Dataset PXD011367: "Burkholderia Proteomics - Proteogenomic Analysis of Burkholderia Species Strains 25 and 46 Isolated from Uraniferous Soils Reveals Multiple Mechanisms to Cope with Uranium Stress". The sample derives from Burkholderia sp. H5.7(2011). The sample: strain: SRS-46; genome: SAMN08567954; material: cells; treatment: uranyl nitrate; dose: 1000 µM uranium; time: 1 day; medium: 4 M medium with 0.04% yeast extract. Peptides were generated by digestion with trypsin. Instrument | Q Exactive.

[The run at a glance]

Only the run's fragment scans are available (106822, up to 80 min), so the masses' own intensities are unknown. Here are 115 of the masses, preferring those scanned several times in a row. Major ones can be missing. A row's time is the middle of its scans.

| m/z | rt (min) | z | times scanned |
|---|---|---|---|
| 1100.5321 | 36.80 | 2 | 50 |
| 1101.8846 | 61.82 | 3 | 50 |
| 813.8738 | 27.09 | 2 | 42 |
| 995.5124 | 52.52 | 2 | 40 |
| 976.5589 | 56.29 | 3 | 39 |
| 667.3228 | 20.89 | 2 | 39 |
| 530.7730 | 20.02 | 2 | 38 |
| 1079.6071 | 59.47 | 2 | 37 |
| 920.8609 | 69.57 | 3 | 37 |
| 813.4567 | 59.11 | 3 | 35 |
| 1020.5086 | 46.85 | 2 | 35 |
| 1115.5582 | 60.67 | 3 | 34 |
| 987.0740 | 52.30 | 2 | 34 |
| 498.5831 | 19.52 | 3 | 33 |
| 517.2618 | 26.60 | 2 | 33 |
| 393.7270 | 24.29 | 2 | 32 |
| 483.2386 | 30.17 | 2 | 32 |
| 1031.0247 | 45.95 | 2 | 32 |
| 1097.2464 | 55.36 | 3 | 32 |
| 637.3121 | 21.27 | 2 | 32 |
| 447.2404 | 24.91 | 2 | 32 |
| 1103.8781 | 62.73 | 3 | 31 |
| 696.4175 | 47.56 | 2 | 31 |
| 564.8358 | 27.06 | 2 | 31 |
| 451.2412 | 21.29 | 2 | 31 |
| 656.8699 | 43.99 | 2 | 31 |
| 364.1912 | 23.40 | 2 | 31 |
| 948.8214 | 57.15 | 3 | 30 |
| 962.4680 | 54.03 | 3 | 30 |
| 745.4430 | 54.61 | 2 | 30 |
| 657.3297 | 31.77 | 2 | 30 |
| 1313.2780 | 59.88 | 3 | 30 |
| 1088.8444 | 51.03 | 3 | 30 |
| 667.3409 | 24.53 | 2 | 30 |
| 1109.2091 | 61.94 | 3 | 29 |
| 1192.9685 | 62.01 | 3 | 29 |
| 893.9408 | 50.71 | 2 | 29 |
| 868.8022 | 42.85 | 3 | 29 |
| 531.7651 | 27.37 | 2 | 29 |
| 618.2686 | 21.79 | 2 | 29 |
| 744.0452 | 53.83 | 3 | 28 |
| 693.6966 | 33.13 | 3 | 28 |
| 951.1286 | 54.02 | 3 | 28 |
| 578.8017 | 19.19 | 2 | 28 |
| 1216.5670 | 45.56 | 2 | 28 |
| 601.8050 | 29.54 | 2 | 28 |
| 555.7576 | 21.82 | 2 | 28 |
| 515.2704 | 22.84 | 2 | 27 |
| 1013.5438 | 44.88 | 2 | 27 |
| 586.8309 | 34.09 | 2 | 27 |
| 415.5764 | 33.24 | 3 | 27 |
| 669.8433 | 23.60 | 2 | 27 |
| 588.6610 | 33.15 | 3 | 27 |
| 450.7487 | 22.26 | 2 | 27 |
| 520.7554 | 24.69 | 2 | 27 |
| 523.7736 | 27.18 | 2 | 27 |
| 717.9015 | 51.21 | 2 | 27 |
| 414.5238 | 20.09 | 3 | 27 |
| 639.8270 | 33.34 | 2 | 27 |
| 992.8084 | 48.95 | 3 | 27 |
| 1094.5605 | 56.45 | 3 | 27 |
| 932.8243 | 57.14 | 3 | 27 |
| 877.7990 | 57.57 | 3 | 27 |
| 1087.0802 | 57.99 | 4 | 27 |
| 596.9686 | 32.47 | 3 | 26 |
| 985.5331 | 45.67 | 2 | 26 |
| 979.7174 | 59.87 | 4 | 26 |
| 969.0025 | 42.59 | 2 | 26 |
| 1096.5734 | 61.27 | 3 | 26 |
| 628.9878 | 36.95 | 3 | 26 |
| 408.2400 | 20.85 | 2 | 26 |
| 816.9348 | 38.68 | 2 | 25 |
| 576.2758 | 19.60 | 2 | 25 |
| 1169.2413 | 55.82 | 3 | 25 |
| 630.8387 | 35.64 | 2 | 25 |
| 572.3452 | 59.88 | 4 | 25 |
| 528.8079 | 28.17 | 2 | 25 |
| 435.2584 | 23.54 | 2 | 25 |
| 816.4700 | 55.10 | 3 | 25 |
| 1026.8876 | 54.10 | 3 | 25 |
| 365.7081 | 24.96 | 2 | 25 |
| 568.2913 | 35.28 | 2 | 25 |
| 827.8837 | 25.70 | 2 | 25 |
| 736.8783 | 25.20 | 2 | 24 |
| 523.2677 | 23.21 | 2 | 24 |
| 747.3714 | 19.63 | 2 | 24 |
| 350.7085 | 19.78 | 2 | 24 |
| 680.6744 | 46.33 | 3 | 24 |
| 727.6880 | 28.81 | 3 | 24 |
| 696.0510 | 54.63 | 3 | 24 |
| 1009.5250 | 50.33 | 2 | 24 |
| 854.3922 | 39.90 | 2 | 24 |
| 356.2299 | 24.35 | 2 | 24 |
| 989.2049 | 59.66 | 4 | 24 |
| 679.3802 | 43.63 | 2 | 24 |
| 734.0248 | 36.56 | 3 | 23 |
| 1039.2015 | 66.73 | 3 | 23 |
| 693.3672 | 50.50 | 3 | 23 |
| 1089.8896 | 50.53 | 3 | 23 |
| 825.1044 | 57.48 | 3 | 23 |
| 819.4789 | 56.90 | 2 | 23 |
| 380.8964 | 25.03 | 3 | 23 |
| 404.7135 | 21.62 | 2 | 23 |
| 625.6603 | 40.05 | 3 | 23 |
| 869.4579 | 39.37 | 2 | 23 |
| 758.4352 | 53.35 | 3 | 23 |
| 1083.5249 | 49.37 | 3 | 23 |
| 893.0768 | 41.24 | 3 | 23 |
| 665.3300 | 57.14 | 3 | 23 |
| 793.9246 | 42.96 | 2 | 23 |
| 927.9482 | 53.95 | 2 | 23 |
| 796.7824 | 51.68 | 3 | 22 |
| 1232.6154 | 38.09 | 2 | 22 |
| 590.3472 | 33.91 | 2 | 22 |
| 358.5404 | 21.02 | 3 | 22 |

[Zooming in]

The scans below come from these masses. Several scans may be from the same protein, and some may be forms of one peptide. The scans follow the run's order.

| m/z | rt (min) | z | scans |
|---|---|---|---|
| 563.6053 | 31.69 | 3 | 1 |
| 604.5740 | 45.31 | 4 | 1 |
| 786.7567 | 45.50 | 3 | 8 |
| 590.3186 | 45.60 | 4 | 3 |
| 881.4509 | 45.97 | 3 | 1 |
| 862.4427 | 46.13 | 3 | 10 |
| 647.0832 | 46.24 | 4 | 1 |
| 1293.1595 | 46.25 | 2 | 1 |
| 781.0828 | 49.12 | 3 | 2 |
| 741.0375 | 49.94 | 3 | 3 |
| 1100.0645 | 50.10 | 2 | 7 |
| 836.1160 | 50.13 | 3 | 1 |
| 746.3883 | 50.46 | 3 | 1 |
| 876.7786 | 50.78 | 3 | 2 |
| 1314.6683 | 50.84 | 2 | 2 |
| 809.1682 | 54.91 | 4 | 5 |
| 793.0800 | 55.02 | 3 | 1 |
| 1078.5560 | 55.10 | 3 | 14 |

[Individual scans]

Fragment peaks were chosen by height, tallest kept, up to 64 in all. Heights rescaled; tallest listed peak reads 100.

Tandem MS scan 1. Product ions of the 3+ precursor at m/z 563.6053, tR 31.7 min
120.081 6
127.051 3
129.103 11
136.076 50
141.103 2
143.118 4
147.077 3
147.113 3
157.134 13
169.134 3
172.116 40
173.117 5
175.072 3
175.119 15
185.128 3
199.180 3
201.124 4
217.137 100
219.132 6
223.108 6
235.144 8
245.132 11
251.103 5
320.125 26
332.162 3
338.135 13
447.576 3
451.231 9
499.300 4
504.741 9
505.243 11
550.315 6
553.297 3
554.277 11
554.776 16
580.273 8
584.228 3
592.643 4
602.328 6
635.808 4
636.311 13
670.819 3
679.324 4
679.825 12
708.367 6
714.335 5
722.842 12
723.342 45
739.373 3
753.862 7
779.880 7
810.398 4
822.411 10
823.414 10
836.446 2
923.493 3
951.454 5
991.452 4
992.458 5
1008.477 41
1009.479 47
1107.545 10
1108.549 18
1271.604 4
Suggested sequence: MISSYVGENKEFER - 99%
What each peak is: 120.081 is Imm-F, 136.076 is Imm-Y, 147.077 is int SS-CO, 175.072 is int SS, 175.119 is y1, 201.124 is int IS, 217.137 is a2, 223.108 is int SY-CO, 245.132 is b2, 251.103 is int SY, 320.125 is int SSY-H2O, 332.162 is b3, 338.135 is int SSY, 451.231 is y3, 504.741 is y8^2, 505.243 is y8^2 M+1, 554.277 is y9^2, 580.273 is y4, 635.808 is y10^2, 679.324 is y11^2, 708.367 is y5, 722.842 is y12^2, 822.411 is y6, 823.414 is y6 M+1, 951.454 is y7, 991.452 is y8-NH3, 992.458 is y8-NH3 M+1, 1008.477 is y8, 1009.479 is y8 M+1, 1107.545 is y9

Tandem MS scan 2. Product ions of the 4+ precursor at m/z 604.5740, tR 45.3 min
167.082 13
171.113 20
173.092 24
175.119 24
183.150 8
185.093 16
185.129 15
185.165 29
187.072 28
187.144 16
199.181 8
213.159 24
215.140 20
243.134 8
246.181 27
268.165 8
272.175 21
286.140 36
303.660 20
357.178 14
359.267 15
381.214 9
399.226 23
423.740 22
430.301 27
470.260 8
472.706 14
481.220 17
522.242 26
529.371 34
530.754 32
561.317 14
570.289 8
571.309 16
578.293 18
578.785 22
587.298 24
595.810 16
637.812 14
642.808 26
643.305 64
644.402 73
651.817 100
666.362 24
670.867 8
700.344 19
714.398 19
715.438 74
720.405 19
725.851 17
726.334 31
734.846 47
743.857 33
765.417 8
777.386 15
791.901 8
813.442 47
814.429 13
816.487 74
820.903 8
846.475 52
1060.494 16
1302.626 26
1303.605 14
Suggested sequence: QFGDRH[Carbamidomethyl]YVLEPSLTADVALVK - 30% or [Carbamidomethyl]-QFGDRHYVLEPSLTADVALVK - 20% or QFGD[Carbamidomethyl]RHYVLEPSLTADVALVK - 20%
What each peak is for the leading candidate: 167.082 is int PS-H2O, 171.113 is int VA, 173.092 is int TA, 185.093 is int PS, 185.129 is int AL, 185.165 is int VL-CO, 187.072 is int AD, 187.144 is int LT-CO, 213.159 is int VL, 215.140 is int LT, 243.134 is int LE, 246.181 is y2, 286.140 is int ADV, 357.178 is int ADVA, 359.267 is y3, 399.226 is int PSLT, 430.301 is y4, 470.260 is int PSLTA, 472.706 is b7-NH3^2, 481.220 is b7^2, 522.242 is b8-NH3^2, 529.371 is y5, 530.754 is b8^2, 578.293 is b9-H2O^2, 578.785 is b9-NH3^2, 587.298 is b9^2, 642.808 is b10-H2O^2, 643.305 is b10-NH3^2, 644.402 is y6, 651.817 is b10^2, 700.344 is b11^2, 715.438 is y7, 743.857 is b12^2, 816.487 is y8, 1060.494 is b8, 1302.626 is b10

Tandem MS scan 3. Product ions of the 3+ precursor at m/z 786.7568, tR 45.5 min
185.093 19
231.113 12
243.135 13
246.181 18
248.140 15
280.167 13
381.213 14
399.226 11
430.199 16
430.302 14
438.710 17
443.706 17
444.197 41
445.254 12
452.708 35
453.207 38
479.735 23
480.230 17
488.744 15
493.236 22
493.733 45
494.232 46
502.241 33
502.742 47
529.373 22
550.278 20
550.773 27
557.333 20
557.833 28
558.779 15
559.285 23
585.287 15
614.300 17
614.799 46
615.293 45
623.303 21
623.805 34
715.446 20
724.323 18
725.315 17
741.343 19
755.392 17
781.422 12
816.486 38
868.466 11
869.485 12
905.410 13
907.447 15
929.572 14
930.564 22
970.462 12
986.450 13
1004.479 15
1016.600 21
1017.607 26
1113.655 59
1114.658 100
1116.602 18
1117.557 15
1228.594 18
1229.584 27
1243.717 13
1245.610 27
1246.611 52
Suggested sequence: QFGDRHYVLEPSLTADVALVK - 99%
What each peak is: 185.093 is int PS, 243.135 is int LE, 246.181 is y2, 248.140 is a2, 399.226 is int PSLT, 430.302 is y4, 443.706 is b7-H2O^2, 444.197 is b7-NH3^2, 452.708 is b7^2, 453.207 is b7^2 M+1, 493.236 is b8-H2O^2, 493.733 is b8-NH3^2, 494.232 is b8-NH3^2 M+1, 502.241 is b8^2, 529.373 is y5, 550.278 is b9-NH3^2, 557.333 is y11^2, 557.833 is y11^2 M+1, 558.779 is b9^2, 585.287 is int PSLTAD, 614.300 is b10-H2O^2, 614.799 is b10-NH3^2, 623.303 is b10^2, 715.446 is y7, 724.323 is b6-NH3, 741.343 is b6, 816.486 is y8, 869.485 is y16-NH3^2, 929.572 is y9, 986.450 is b8-NH3, 1016.600 is y10, 1017.607 is y10 M+1, 1113.655 is y11, 1228.594 is b10-NH3, 1245.610 is b10

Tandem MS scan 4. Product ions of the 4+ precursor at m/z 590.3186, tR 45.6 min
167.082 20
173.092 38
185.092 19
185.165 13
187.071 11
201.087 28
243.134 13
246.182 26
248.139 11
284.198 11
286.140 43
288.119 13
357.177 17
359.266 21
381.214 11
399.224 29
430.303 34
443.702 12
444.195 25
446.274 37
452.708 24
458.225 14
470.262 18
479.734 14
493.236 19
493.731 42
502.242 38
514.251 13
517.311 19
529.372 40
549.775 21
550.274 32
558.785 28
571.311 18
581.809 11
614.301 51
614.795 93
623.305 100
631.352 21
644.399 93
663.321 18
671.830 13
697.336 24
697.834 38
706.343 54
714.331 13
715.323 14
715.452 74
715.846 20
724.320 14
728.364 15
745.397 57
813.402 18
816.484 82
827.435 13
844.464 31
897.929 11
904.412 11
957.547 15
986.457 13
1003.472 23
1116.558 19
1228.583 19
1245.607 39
Same neutral mass as scan 3, at another charge and at about the same time. The peaks in common include that scan's b8^2, b9^2, b10, b10^2, y2, y4, y5 and y8.
Suggested sequence: QFGDRHYVLEPSLTADVALVK - 99%
What each peak is: 167.082 is int PS-H2O, 173.092 is int TA, 185.092 is int PS, 187.071 is int AD, 243.134 is int LE, 246.182 is y2, 248.139 is a2, 284.198 is int VAL, 286.140 is int ADV, 288.119 is int TAD, 359.266 is y3, 399.224 is int PSLT, 430.303 is y4, 443.702 is b7-H2O^2, 444.195 is b7-NH3^2, 452.708 is b7^2, 470.262 is int PSLTA, 493.236 is b8-H2O^2, 493.731 is b8-NH3^2, 502.242 is b8^2, 529.372 is y5, 549.775 is b9-H2O^2, 550.274 is b9-NH3^2, 558.785 is b9^2, 614.301 is b10-H2O^2, 614.795 is b10-NH3^2, 623.305 is b10^2, 644.399 is y6, 663.321 is b11-NH3^2, 671.830 is b11^2, 706.343 is b12-H2O^2, 724.320 is b6-NH3, 813.402 is b14-H2O^2, 816.484 is y8, 904.412 is b7, 986.457 is b8-NH3, 1003.472 is b8, 1116.558 is b9, 1228.583 is b10-NH3, 1245.607 is b10
Probably mixed in: AEVGEIDVLVNNAGITR, charge 3, m/z 590.65; its peaks: 201.087 is b2, 357.177 is b4, 446.274 is y4, 517.311 is y5, 631.352 is y6, 714.331 is b7, 745.397 is y7, 844.464 is y8, 957.547 is y9

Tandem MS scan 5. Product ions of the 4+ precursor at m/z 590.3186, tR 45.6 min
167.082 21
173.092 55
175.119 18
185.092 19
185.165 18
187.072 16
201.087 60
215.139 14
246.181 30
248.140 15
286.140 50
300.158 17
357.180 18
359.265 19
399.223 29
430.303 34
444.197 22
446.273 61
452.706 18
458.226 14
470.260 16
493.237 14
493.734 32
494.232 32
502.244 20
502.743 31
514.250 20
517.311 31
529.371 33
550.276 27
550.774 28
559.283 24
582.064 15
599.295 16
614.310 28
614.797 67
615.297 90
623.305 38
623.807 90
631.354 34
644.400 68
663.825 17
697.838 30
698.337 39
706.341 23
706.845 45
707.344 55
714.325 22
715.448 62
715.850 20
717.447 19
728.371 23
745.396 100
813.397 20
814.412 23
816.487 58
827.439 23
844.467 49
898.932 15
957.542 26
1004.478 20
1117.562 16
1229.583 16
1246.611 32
Same precursor as scan 4 and at about the same time. The peaks in common include scan 4's b8^2, b10^2, y2, y3, y4, y5, y6 and y8.
Suggested sequence: QFGDRHYVLEPSLTADVALVK - 99%
What each peak is: 246.181 is y2, 248.140 is a2, 286.140 is int ADV, 359.265 is y3, 399.223 is int PSLT, 430.303 is y4, 444.197 is b7-NH3^2, 452.706 is b7^2, 470.260 is int PSLTA, 493.237 is b8-H2O^2, 502.244 is b8^2, 529.371 is y5, 614.797 is b10-NH3^2, 615.297 is b10-NH3^2 M+1, 623.305 is b10^2, 644.400 is y6, 706.341 is b12-H2O^2, 816.487 is y8
Probably mixed in: AEVGEIDVLVNNAGITR, charge 3, m/z 590.65; its peaks: 175.119 is y1, 201.087 is b2, 300.158 is b3, 357.180 is b4, 446.273 is y4, 517.311 is y5, 631.354 is y6, 745.396 is y7, 813.397 is b8, 844.467 is y8

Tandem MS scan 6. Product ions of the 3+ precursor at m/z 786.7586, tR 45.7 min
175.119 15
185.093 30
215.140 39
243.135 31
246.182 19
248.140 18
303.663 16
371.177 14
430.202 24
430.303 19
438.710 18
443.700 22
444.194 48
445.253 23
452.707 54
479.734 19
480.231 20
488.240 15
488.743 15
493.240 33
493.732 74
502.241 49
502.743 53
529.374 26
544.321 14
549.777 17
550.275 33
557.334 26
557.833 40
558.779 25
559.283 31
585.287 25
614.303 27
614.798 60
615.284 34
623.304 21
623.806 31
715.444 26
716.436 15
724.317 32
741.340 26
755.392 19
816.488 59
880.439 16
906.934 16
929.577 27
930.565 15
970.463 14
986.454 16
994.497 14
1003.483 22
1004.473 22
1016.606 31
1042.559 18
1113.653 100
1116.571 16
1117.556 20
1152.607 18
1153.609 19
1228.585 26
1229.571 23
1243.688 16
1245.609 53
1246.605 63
Same precursor as scan 3 and at about the same time. Recurring here: that scan's y4, y5, y7, y8, y9, y10, y11 and y11^2.
Suggested sequence: QFGDRHYVLEPSLTADVALVK - 99%
What each peak is: 185.093 is int PS, 215.140 is int LT, 243.135 is int LE, 246.182 is y2, 248.140 is a2, 371.177 is b6^2, 430.303 is y4, 443.700 is b7-H2O^2, 444.194 is b7-NH3^2, 452.707 is b7^2, 493.240 is b8-H2O^2, 493.732 is b8-NH3^2, 502.241 is b8^2, 502.743 is b8^2 M+1, 529.374 is y5, 549.777 is b9-H2O^2, 550.275 is b9-NH3^2, 557.334 is y11^2, 558.779 is b9^2, 559.283 is b9^2 M+1, 585.287 is int PSLTAD, 614.303 is b10-H2O^2, 614.798 is b10-NH3^2, 623.304 is b10^2, 623.806 is b10^2 M+1, 715.444 is y7, 724.317 is b6-NH3, 741.340 is b6, 816.488 is y8, 906.934 is b16-NH3^2, 929.577 is y9, 986.454 is b8-NH3, 1003.483 is b8, 1016.606 is y10, 1113.653 is y11, 1116.571 is b9, 1228.585 is b10-NH3, 1245.609 is b10, 1246.605 is b10 M+1

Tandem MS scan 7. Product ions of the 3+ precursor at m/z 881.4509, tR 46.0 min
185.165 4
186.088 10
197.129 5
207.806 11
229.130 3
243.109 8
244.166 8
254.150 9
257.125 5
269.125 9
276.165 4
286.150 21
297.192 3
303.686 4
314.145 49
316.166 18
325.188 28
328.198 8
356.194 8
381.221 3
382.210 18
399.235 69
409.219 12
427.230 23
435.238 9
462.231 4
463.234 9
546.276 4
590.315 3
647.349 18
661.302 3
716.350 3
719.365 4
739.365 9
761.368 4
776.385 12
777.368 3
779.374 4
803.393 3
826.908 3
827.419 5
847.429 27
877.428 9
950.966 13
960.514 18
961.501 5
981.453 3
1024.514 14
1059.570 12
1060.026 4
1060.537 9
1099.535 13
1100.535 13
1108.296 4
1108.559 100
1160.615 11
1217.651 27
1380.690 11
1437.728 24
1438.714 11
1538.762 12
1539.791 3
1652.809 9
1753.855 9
Suggested sequence: AGGAGIPAFFTNTGYGTVIAEGKE[Carbamidomethyl]TR - 85%
What each peak is: 186.088 is b3, 229.130 is a4, 243.109 is int GGAG, 257.125 is b4, 276.165 is y2, 286.150 is a5, 314.145 is b5, 316.166 is int PAF, 399.235 is a6, 409.219 is b6-H2O, 427.230 is b6, 462.231 is y3, 463.234 is int PAFF, 590.315 is y4, 647.349 is y5, 719.365 is y13^2, 761.368 is y14-NH3^2, 776.385 is y6, 826.908 is y15^2, 847.429 is y7, 877.428 is y16^2, 950.966 is y17^2, 960.514 is y8, 1024.514 is y18^2, 1059.570 is y9, 1060.026 is y19^2, 1060.537 is y19^2 M+1, 1099.535 is y20-H2O^2, 1108.559 is y20^2, 1160.615 is y10, 1217.651 is y11, 1380.690 is y12, 1437.728 is y13, 1538.762 is y14, 1652.809 is y15, 1753.855 is y16

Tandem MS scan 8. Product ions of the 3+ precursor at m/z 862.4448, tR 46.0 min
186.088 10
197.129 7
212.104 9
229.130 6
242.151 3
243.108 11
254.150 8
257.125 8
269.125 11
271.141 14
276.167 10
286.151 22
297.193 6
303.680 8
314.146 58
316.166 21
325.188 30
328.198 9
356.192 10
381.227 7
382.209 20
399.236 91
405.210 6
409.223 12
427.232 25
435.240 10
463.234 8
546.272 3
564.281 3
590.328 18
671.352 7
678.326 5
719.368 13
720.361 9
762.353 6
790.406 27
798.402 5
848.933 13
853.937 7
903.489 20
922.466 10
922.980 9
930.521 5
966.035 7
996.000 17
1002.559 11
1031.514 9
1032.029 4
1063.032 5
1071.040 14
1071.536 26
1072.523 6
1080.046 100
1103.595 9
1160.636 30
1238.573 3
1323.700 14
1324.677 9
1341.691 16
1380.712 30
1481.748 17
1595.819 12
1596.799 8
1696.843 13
Relative to scan 7, this peptide measures about 57.02 Da lighter. Shared peaks include scan 7's b3, b4, b5, b6 and y2. Shifted by that mass: scan 7's y3 to 405.210, y5 to 590.328, y6 to 719.368, y7 to 790.406, y8 to 903.489.
Suggested sequence: AGGAGIPAFFTNTGYGTVIAEGKETR - 99%
What each peak is: 186.088 is b3, 229.130 is a4, 242.151 is int AGI, 243.108 is int GGAG, 257.125 is b4, 276.167 is y2, 286.151 is a5, 314.146 is b5, 316.166 is int PAF, 399.236 is a6, 405.210 is y3, 409.223 is b6-H2O, 427.232 is b6, 463.234 is int PAFF, 564.281 is int PAFFT, 590.328 is y5, 678.326 is int PAFFTN, 719.368 is y6, 790.406 is y7, 798.402 is y15^2, 848.933 is y16^2, 903.489 is y8, 922.466 is y17^2, 996.000 is y18^2, 1002.559 is y9, 1031.514 is y19^2, 1071.040 is y20-H2O^2, 1071.536 is y20-NH3^2, 1080.046 is y20^2, 1103.595 is y10, 1160.636 is y11, 1323.700 is y12, 1380.712 is y13, 1481.748 is y14, 1595.819 is y15, 1696.843 is y16

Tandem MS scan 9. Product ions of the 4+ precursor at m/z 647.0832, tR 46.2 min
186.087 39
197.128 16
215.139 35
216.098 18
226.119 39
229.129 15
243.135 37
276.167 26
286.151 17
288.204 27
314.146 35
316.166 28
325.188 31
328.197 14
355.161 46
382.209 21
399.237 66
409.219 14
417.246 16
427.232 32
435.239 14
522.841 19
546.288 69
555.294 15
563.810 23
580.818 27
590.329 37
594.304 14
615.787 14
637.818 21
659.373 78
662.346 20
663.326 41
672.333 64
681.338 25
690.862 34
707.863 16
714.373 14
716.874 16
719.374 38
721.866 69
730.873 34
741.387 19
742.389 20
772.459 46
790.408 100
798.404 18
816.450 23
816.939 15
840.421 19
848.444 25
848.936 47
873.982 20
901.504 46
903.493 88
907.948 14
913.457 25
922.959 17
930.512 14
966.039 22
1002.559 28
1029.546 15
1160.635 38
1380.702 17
Same neutral mass as scan 8, in a different charge state and at about the same time. Shared peaks include that scan's y6, y7, y8, y9, y11, y13, y15^2 and y16^2.
Suggested sequence: AGGAGIPAFFTNTGYGTVIAEGKETR - 99%
What each peak is: 186.087 is b3, 276.167 is y2, 286.151 is a5, 314.146 is b5, 316.166 is int PAF, 399.237 is a6, 409.219 is b6-H2O, 427.232 is b6, 580.818 is y11^2, 590.329 is y5, 662.346 is y12^2, 690.862 is y13^2, 719.374 is y6, 741.387 is y14^2, 742.389 is b9, 790.408 is y7, 798.404 is y15^2, 840.421 is y16-NH3^2, 848.936 is y16^2, 903.493 is y8, 913.457 is y17-H2O^2, 1002.559 is y9, 1160.635 is y11, 1380.702 is y13
Probably mixed in: IPNTHLVMHGSSSVPQELLEEIR, charge 4, m/z 647.34; its peaks: 288.204 is y2, 325.188 is b3, 417.246 is y3, 546.288 is y4, 659.373 is y5, 772.459 is y6, 901.504 is y7

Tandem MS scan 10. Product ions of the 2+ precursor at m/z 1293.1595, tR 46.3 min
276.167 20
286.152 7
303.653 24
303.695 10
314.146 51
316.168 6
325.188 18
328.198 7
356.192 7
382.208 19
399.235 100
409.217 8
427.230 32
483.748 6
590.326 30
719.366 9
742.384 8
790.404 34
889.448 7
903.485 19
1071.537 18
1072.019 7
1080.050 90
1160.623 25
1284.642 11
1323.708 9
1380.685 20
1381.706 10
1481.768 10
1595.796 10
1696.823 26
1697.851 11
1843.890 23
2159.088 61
Same neutral mass as scan 9, in a different charge state and at about the same time. The peaks in common include scan 9's b9, y2, y5, y6, y7, y8, y11 and y13.
Suggested sequence: AGGAGIPAFFTNTGYGTVIAEGKETR - 99%
What each peak is: 276.167 is y2, 286.152 is a5, 314.146 is b5, 399.235 is a6, 409.217 is b6-H2O, 427.230 is b6, 590.326 is y5, 719.366 is y6, 742.384 is b9, 790.404 is y7, 889.448 is b10, 903.485 is y8, 1071.537 is y20-NH3^2, 1080.050 is y20^2, 1160.623 is y11, 1284.642 is parent-NH3^2, 1323.708 is y12, 1380.685 is y13, 1481.768 is y14, 1595.796 is y15, 1696.823 is y16, 1843.890 is y17, 2159.088 is y20

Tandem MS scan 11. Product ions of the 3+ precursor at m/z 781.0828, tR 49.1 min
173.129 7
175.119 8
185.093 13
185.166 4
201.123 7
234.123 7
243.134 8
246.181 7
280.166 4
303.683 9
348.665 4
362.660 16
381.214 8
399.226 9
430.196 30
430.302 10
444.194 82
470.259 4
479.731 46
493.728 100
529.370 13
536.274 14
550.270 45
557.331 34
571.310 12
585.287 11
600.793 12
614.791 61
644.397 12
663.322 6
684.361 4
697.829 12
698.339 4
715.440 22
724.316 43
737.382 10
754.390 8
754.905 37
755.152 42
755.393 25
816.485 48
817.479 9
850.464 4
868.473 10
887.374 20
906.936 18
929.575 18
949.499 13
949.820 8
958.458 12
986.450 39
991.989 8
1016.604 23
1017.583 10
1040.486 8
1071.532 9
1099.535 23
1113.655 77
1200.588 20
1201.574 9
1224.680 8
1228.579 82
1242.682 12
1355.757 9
Compared with scan 4, the neutral mass is about 17.02 Da lighter. Shared peaks include scan 4's y2, y4, y5, y6 and y8. Shifted by that mass, divided by the ion's charge: that scan's b7 to 887.374, b7^2 to 444.194, b8 to 986.450, b8^2 to 493.728, b9 to 1099.535.
Suggested sequence: [Gln->pyro-Glu]-QFGDRHYVLEPSLTADVALVK - 99%
What each peak is: 173.129 is int SL-CO, 185.093 is int PS, 201.123 is int SL, 243.134 is int LE, 246.181 is y2, 362.660 is b6^2, 399.226 is int PSLT, 430.302 is y4, 444.194 is b7^2, 470.259 is int PSLTA, 493.728 is b8^2, 529.370 is y5, 550.270 is b9^2, 557.331 is y11^2, 585.287 is int PSLTAD, 614.791 is b10^2, 644.397 is y6, 663.322 is b11^2, 697.829 is b12-H2O^2, 715.440 is y7, 724.316 is b6, 816.485 is y8, 887.374 is b7, 906.936 is b16^2, 929.575 is y9, 958.458 is a8, 986.450 is b8, 991.989 is b18^2, 1016.604 is y10, 1071.532 is a9, 1099.535 is b9, 1113.655 is y11, 1200.588 is a10, 1224.680 is y12-H2O, 1228.579 is b10, 1242.682 is y12, 1355.757 is y13

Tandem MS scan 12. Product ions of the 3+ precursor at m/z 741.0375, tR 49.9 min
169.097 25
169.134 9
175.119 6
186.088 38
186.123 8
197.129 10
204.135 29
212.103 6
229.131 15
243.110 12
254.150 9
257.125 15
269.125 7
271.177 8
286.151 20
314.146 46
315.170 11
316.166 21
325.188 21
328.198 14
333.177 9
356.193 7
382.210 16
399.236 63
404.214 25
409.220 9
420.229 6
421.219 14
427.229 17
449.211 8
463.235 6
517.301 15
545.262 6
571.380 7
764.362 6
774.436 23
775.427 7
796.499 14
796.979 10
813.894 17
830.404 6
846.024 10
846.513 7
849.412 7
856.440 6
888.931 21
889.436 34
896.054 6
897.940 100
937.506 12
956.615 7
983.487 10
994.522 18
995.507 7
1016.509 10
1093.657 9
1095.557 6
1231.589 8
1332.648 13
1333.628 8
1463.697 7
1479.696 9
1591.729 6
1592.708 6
Suggested sequence: none found

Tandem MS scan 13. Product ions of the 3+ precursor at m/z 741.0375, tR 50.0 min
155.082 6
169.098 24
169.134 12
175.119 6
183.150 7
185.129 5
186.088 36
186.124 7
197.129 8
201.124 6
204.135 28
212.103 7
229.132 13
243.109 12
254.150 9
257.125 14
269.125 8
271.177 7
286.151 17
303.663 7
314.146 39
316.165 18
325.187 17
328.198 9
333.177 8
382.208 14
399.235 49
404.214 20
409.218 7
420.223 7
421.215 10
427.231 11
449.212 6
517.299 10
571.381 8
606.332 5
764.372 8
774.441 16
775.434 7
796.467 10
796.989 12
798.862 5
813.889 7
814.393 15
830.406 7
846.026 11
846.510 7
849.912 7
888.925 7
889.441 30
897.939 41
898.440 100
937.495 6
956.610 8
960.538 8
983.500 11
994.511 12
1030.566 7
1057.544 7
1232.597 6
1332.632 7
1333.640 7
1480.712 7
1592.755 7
Suggested sequence: not identified

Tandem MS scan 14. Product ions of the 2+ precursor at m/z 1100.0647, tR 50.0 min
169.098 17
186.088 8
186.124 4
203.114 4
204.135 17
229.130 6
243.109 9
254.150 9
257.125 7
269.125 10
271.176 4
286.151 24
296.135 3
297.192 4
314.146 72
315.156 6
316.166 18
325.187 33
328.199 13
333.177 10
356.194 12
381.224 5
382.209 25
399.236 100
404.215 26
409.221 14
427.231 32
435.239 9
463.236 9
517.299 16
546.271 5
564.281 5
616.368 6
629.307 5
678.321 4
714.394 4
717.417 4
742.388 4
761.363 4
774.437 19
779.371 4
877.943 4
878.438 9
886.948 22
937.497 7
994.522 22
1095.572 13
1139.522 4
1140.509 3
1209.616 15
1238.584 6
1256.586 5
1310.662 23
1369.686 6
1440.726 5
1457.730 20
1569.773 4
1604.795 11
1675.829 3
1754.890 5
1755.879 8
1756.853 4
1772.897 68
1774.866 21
Against scan 9, the neutral mass is about 386.19 Da lighter. The peaks in common include scan 9's b3, b5, b6 and b9. Moved by the same mass: that scan's y5 to 204.135 (y2 here), y6 to 333.177 (y3 here), y7 to 404.215 (y4 here), y8 to 517.299 (y5 here), y9 to 616.368 (y6 here).
Suggested sequence: AGGAGIPAFFTNTGYGTVIAEGK - 99%
What each peak is: 169.098 is int PA, 186.088 is b3, 186.124 is y2-H2O, 204.135 is y2, 229.130 is a4, 243.109 is int GGAG, 257.125 is b4, 286.151 is a5, 296.135 is b5-H2O, 314.146 is b5, 316.166 is int PAF, 333.177 is y3, 399.236 is a6, 404.215 is y4, 409.221 is b6-H2O, 427.231 is b6, 463.236 is int PAFF, 517.299 is y5, 564.281 is int PAFFT, 616.368 is y6, 678.321 is int PAFFTN, 714.394 is a9, 717.417 is y7, 742.388 is b9, 774.437 is y8, 877.943 is y17-H2O^2, 878.438 is y17-NH3^2, 886.948 is y17^2, 937.497 is y9, 994.522 is y10, 1095.572 is y11, 1209.616 is y12, 1310.662 is y13, 1457.730 is y14, 1604.795 is y15, 1675.829 is y16, 1754.890 is y17-H2O, 1755.879 is y17-H2O M+1, 1772.897 is y17

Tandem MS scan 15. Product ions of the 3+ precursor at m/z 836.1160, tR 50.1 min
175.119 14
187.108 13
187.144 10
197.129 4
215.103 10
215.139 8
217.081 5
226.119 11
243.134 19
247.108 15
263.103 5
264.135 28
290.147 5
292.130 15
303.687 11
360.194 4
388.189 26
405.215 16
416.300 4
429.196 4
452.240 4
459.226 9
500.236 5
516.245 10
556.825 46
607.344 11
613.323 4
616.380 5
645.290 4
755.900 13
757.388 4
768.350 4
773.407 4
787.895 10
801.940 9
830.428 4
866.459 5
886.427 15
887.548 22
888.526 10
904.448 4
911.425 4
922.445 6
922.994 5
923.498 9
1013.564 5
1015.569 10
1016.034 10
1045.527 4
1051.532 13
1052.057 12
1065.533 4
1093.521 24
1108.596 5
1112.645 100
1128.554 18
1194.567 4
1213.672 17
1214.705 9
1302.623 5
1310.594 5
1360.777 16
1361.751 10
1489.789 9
Suggested sequence: QYLAGELELEFTPQGTLAEKLR - 99%
What each peak is: 175.119 is y1, 187.144 is int TL-CO, 197.129 is int TL-H2O, 215.139 is int TL, 226.119 is int PQ, 243.134 is int EL, 264.135 is a2, 292.130 is b2, 388.189 is b3-NH3, 405.215 is b3, 416.300 is y3, 429.196 is int GELE, 459.226 is b4-NH3, 516.245 is b5-NH3, 556.825 is y10^2, 607.344 is y11^2, 616.380 is y5, 645.290 is b6-NH3, 757.388 is b7-H2O, 801.940 is y14^2, 830.428 is parent-NH3^3, 866.459 is y15^2, 886.427 is b8-H2O, 887.548 is y8, 904.448 is b8, 922.994 is y16^2, 923.498 is y16^2 M+1, 1015.569 is y9, 1016.034 is y18^2, 1112.645 is y10, 1128.554 is b10-H2O, 1213.672 is y11, 1360.777 is y12, 1489.789 is y13

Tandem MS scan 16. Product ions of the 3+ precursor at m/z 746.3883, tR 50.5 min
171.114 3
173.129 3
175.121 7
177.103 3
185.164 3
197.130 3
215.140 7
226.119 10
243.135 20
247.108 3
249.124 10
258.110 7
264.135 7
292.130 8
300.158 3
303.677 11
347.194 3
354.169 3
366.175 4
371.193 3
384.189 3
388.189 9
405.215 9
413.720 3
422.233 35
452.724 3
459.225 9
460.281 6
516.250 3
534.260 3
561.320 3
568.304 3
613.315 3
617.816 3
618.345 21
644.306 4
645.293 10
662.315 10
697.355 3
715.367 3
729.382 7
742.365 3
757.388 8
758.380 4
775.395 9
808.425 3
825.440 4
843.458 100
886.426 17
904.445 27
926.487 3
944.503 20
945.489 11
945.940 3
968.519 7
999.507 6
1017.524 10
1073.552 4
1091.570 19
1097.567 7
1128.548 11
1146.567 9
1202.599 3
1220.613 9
Against scan 15, this peptide measures about 269.18 Da lighter. Shared peaks include scan 15's b2, b3 and b8. Moved by the same mass, divided by the ion's charge: scan 15's y5 to 347.194 (y3 here), y10 to 843.458 (y8 here), y10^2 to 422.233 (y8^2 here), y11 to 944.503 (y9 here), y12 to 1091.570 (y10 here).
Suggested sequence: QYLAGELELEFTPQGTLAEK - 99%
What each peak is: 197.130 is int TL-H2O, 215.140 is int TL, 226.119 is int PQ, 243.135 is int EL, 249.124 is int FT, 258.110 is int AGE, 264.135 is a2, 292.130 is b2, 300.158 is int GEL, 347.194 is y3, 371.193 is int LAGE, 384.189 is int TPQG, 388.189 is b3-NH3, 405.215 is b3, 413.720 is y8-NH3^2, 422.233 is y8^2, 459.225 is b4-NH3, 460.281 is y4, 516.250 is b5-NH3, 561.320 is y5, 618.345 is y6, 644.306 is b6-H2O, 645.293 is b6-NH3, 662.315 is b6, 729.382 is y7-NH3, 757.388 is b7-H2O, 758.380 is b7-NH3, 775.395 is b7, 825.440 is y8-H2O, 843.458 is y8, 886.426 is b8-H2O, 904.445 is b8, 926.487 is y9-H2O, 944.503 is y9, 999.507 is b9-H2O, 1017.524 is b9, 1073.552 is y10-H2O, 1091.570 is y10, 1128.548 is b10-H2O, 1146.567 is b10, 1202.599 is y11-H2O, 1220.613 is y11

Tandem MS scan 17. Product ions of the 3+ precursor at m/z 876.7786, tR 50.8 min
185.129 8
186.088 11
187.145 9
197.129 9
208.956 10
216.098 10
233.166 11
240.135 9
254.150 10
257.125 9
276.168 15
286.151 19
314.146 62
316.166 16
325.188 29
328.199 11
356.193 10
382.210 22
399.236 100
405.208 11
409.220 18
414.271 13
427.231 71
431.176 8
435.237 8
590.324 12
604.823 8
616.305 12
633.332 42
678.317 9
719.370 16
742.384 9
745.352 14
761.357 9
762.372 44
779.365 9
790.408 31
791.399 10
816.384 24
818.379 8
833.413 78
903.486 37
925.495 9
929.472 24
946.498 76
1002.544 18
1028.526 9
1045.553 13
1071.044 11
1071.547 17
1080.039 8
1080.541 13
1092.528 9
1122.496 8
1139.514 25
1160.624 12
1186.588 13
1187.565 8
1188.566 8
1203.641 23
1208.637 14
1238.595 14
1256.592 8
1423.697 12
Compared with scan 7, the neutral mass is about 14.02 Da lighter. Recurring here: scan 7's b3, b4, b5, b6 and y2. Shifted by that mass: that scan's y5 to 633.332, y6 to 762.372, y7 to 833.413, y8 to 946.498, y9 to 1045.553.
Suggested sequence: AGGAGIPAFFTNTGYGTVIAEGK[Carbamyl]ETR - 90%
What each peak is: 185.129 is int IA, 186.088 is b3, 216.098 is int TN, 257.125 is b4, 276.168 is y2, 286.151 is a5, 314.146 is b5, 316.166 is int PAF, 399.236 is a6, 405.208 is y3, 409.220 is b6-H2O, 427.231 is b6, 616.305 is y5-NH3, 633.332 is y5, 742.384 is b9, 745.352 is y6-NH3, 762.372 is y6, 816.384 is y7-NH3, 833.413 is y7, 929.472 is y8-NH3, 946.498 is y8, 1028.526 is y9-NH3, 1045.553 is y9, 1092.528 is y20-H2O^2, 1186.588 is y22^2, 1188.566 is b13-NH3, 1203.641 is y11

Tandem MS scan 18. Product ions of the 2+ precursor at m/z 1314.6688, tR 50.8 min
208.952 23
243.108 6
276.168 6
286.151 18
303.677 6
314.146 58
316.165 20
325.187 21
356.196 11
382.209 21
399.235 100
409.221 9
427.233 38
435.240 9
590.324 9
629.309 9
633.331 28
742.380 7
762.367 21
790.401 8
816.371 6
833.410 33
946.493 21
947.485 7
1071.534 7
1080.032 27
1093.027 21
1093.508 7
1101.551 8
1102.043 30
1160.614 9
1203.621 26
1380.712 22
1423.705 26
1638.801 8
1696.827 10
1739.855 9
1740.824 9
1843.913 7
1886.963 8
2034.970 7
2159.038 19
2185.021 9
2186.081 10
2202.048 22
Suggested sequence: AGGAGIPAFFTNTGYGTVIAEGK[Carbamyl]ETR - 40%
What each peak is: 243.108 is int GGAG, 276.168 is y2, 286.151 is a5, 314.146 is b5, 316.165 is int PAF, 399.235 is a6, 409.221 is b6-H2O, 427.233 is b6, 633.331 is y5, 742.380 is b9, 762.367 is y6, 816.371 is y7-NH3, 833.410 is y7, 946.493 is y8, 1093.027 is y20-NH3^2, 1101.551 is y20^2, 1203.621 is y11, 1423.705 is y13, 1638.801 is y15, 1739.855 is y16, 2034.970 is b22-H2O, 2185.021 is y20-NH3, 2202.048 is y20

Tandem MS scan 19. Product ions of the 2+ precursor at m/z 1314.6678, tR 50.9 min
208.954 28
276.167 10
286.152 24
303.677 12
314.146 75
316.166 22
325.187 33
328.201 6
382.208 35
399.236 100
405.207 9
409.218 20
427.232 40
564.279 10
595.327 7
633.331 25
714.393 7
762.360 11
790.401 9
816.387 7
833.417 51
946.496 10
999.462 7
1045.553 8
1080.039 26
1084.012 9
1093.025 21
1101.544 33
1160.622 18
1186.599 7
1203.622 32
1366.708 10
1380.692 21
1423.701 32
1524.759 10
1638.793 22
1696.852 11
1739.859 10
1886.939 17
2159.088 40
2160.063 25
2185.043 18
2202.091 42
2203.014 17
The same neutral mass as scan 17, in a different charge state and at about the same time. Recurring here: that scan's y3, y5, y6, y7, y8, y9, y11 and y22^2.
Suggested sequence: AGGAGIPAFFTNTGYGTVIAEGK[Carbamyl]ETR - 80%
What each peak is: 276.167 is y2, 286.152 is a5, 314.146 is b5, 316.166 is int PAF, 399.236 is a6, 405.207 is y3, 409.218 is b6-H2O, 427.232 is b6, 564.279 is int PAFFT, 595.327 is b8, 633.331 is y5, 762.360 is y6, 816.387 is y7-NH3, 833.417 is y7, 946.496 is y8, 1045.553 is y9, 1093.025 is y20-NH3^2, 1101.544 is y20^2, 1186.599 is y22^2, 1203.622 is y11, 1366.708 is y12, 1423.701 is y13, 1524.759 is y14, 1638.793 is y15, 1739.859 is y16, 1886.939 is y17, 2185.043 is y20-NH3, 2202.091 is y20

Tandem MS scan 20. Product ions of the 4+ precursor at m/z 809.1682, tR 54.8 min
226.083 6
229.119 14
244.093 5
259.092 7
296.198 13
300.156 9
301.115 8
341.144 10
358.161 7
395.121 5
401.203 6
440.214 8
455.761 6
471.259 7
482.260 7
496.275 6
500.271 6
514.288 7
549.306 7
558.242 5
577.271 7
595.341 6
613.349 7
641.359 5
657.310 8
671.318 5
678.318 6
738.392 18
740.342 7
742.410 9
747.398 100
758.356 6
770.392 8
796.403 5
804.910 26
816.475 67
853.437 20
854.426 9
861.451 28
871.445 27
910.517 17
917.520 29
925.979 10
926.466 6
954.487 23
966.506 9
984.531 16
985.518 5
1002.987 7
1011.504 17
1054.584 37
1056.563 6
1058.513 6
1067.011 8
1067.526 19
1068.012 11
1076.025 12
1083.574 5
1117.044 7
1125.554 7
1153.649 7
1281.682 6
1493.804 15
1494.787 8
Suggested sequence: ITVVEVEEIVENGTLDPDQVHTPGIFVQR - 90%
What each peak is: 226.083 is int EN-H2O, 229.119 is int VE, 244.093 is int EN, 259.092 is int EE, 296.198 is b3-H2O, 301.115 is int ENG, 341.144 is int PDQ, 358.161 is int EVE, 440.214 is int PDQV, 577.271 is int PDQVH, 641.359 is y11^2, 678.318 is int PDQVHT, 738.392 is y13-H2O^2, 747.398 is y13^2, 796.403 is y14-NH3^2, 804.910 is y14^2, 816.475 is y7, 861.451 is y15^2, 917.520 is y8, 1054.584 is y9, 1153.649 is y10, 1493.804 is y13, 1494.787 is b14-H2O

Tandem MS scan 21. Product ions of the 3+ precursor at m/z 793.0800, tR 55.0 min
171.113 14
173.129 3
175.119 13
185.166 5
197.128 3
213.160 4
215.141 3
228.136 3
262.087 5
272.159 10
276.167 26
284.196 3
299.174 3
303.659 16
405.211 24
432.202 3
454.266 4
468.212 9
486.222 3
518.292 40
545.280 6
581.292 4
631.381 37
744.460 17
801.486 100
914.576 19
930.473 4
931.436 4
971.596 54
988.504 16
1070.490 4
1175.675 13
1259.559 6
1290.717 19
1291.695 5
Suggested sequence: GITC[Carbamidomethyl]ISNNAGVDGFGLGLLLETR - 99%
What each peak is: 171.113 is b2, 175.119 is y1, 197.128 is int IT-H2O, 215.141 is int IT, 228.136 is int AGV, 262.087 is int TC[Carbamidomethyl], 272.159 is b3, 276.167 is y2, 284.196 is int LGL, 405.211 is y3, 518.292 is y4, 545.280 is b5, 631.381 is y5, 744.460 is y6, 801.486 is y7, 914.576 is y8, 931.436 is b9, 971.596 is y9, 1070.490 is b11-NH3, 1175.675 is y11, 1259.559 is b13, 1290.717 is y12

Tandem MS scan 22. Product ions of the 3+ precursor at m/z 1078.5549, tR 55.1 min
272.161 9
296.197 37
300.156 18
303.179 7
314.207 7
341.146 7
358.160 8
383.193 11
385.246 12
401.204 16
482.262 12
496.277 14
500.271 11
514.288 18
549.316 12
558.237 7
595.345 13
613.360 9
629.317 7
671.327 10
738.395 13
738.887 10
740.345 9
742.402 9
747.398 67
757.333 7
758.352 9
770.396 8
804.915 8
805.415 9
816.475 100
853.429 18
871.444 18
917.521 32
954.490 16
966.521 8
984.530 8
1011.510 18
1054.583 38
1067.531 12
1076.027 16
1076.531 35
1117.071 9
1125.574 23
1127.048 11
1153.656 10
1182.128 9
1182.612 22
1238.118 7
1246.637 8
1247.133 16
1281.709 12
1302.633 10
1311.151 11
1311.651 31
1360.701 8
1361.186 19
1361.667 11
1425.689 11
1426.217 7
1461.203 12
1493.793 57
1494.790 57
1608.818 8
Same neutral mass as scan 20, in a different charge state and at about the same time. Recurring here: that scan's y7, y8, y9, y10, y13, y13^2 and y14^2.
Suggested sequence: ITVVEVEEIVENGTLDPDQVHTPGIFVQR - 90%
What each peak is: 272.161 is int GTL, 296.197 is b3-H2O, 303.179 is y2, 314.207 is b3, 341.146 is int PDQ, 358.160 is int EVE, 549.316 is y4, 738.395 is y13-H2O^2, 738.887 is y13-NH3^2, 747.398 is y13^2, 804.915 is y14^2, 805.415 is y14^2 M+1, 816.475 is y7, 917.521 is y8, 1054.583 is y9, 1153.656 is y10, 1281.709 is y11, 1493.793 is y13, 1494.790 is y13 M+1, 1608.818 is y14

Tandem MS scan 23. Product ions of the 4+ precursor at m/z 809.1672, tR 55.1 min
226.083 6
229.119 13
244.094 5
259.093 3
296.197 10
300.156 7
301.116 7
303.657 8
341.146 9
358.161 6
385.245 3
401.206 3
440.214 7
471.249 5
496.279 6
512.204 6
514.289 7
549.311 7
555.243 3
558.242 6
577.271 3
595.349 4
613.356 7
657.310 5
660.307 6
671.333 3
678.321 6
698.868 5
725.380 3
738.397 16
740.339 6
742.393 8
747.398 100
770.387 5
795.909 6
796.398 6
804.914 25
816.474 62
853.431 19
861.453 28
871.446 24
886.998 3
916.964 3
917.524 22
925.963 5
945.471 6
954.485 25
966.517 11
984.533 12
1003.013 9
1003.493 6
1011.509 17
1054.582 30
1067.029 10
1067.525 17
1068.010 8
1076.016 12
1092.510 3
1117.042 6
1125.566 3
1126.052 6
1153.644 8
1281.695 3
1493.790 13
The same neutral mass as scan 22, at another charge and at about the same time. Recurring here: that scan's y7, y8, y9, y10, y11, y13, y13^2 and y14^2.
Suggested sequence: ITVVEVEEIVENGTLDPDQVHTPGIFVQR - 90%
What each peak is: 226.083 is int EN-H2O, 229.119 is int VE, 244.094 is int EN, 259.093 is int EE, 296.197 is b3-H2O, 301.116 is int ENG, 341.146 is int PDQ, 358.161 is int EVE, 440.214 is int PDQV, 471.249 is int VEEI, 549.311 is y4, 577.271 is int PDQVH, 678.321 is int PDQVHT, 698.868 is y12^2, 738.397 is y13-H2O^2, 747.398 is y13^2, 795.909 is y14-H2O^2, 796.398 is y14-NH3^2, 804.914 is y14^2, 816.474 is y7, 861.453 is y15^2, 917.524 is y8, 1054.582 is y9, 1153.644 is y10, 1281.695 is y11, 1493.790 is y13

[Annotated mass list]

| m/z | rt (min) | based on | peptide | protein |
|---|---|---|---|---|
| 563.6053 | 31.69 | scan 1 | MISSYVGENKEFER | 3-oxoacid CoA-transferase, A subunit (A0AA89CEQ4) |
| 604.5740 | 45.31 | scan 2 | QFGDRH[Carbamidomethyl]YVLEPSLTADVALVK (only a guess) | 3-oxoacid CoA-transferase, A subunit (A0AA89CEQ4), if the peptide is right |
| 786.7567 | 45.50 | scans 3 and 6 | QFGDRHYVLEPSLTADVALVK | 3-oxoacid CoA-transferase, A subunit (A0AA89CEQ4) |
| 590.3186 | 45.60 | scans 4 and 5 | QFGDRHYVLEPSLTADVALVK | 3-oxoacid CoA-transferase, A subunit (A0AA89CEQ4) |
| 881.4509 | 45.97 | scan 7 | AGGAGIPAFFTNTGYGTVIAEGKE[Carbamidomethyl]TR | 3-oxoacid CoA-transferase, A subunit (A0AA89CEQ4) |
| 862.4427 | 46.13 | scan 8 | AGGAGIPAFFTNTGYGTVIAEGKETR | 3-oxoacid CoA-transferase, A subunit (A0AA89CEQ4) |
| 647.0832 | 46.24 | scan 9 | AGGAGIPAFFTNTGYGTVIAEGKETR | 3-oxoacid CoA-transferase, A subunit (A0AA89CEQ4) |
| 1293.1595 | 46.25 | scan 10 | AGGAGIPAFFTNTGYGTVIAEGKETR | 3-oxoacid CoA-transferase, A subunit (A0AA89CEQ4) |
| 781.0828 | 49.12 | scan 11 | [Gln->pyro-Glu]-QFGDRHYVLEPSLTADVALVK | 3-oxoacid CoA-transferase, A subunit (A0AA89CEQ4) |
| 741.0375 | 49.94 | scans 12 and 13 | unknown | - |
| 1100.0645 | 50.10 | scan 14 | AGGAGIPAFFTNTGYGTVIAEGK | 3-oxoacid CoA-transferase, A subunit (A0AA89CEQ4) |
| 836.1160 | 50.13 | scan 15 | QYLAGELELEFTPQGTLAEKLR | 3-oxoacid CoA-transferase, A subunit (A0AA89CEQ4) |
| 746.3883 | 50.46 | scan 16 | QYLAGELELEFTPQGTLAEK | 3-oxoacid CoA-transferase, A subunit (A0AA89CEQ4) |
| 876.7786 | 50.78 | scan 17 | AGGAGIPAFFTNTGYGTVIAEGK[Carbamyl]ETR | 3-oxoacid CoA-transferase, A subunit (A0AA89CEQ4) |
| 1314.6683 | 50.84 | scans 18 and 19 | AGGAGIPAFFTNTGYGTVIAEGK[Carbamyl]ETR (uncertain) | 3-oxoacid CoA-transferase, A subunit (A0AA89CEQ4), if the peptide is right |
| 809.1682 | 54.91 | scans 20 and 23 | ITVVEVEEIVENGTLDPDQVHTPGIFVQR | a variant or close relative of 3-oxoacid CoA-transferase, A subunit (A0AA89CEQ4) |
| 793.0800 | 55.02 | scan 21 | GITC[Carbamidomethyl]ISNNAGVDGFGLGLLLETR | 3-oxoacid CoA-transferase, A subunit (A0AA89CEQ4) |
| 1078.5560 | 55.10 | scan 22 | ITVVEVEEIVENGTLDPDQVHTPGIFVQR | a variant or close relative of 3-oxoacid CoA-transferase, A subunit (A0AA89CEQ4) |

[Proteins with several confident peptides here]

- Scans 1, 3, 4, 5, 6, 7, 8, 9, 10, 11, 14, 15, 16, 17, 20, 21, 22 and 23: 8 peptides of 3-oxoacid CoA-transferase, A subunit (DM43_3345, A0AA89CEQ4, Burkholderia cepacia) or of its close relatives. Scans 2, 18 and 19 may belong here too.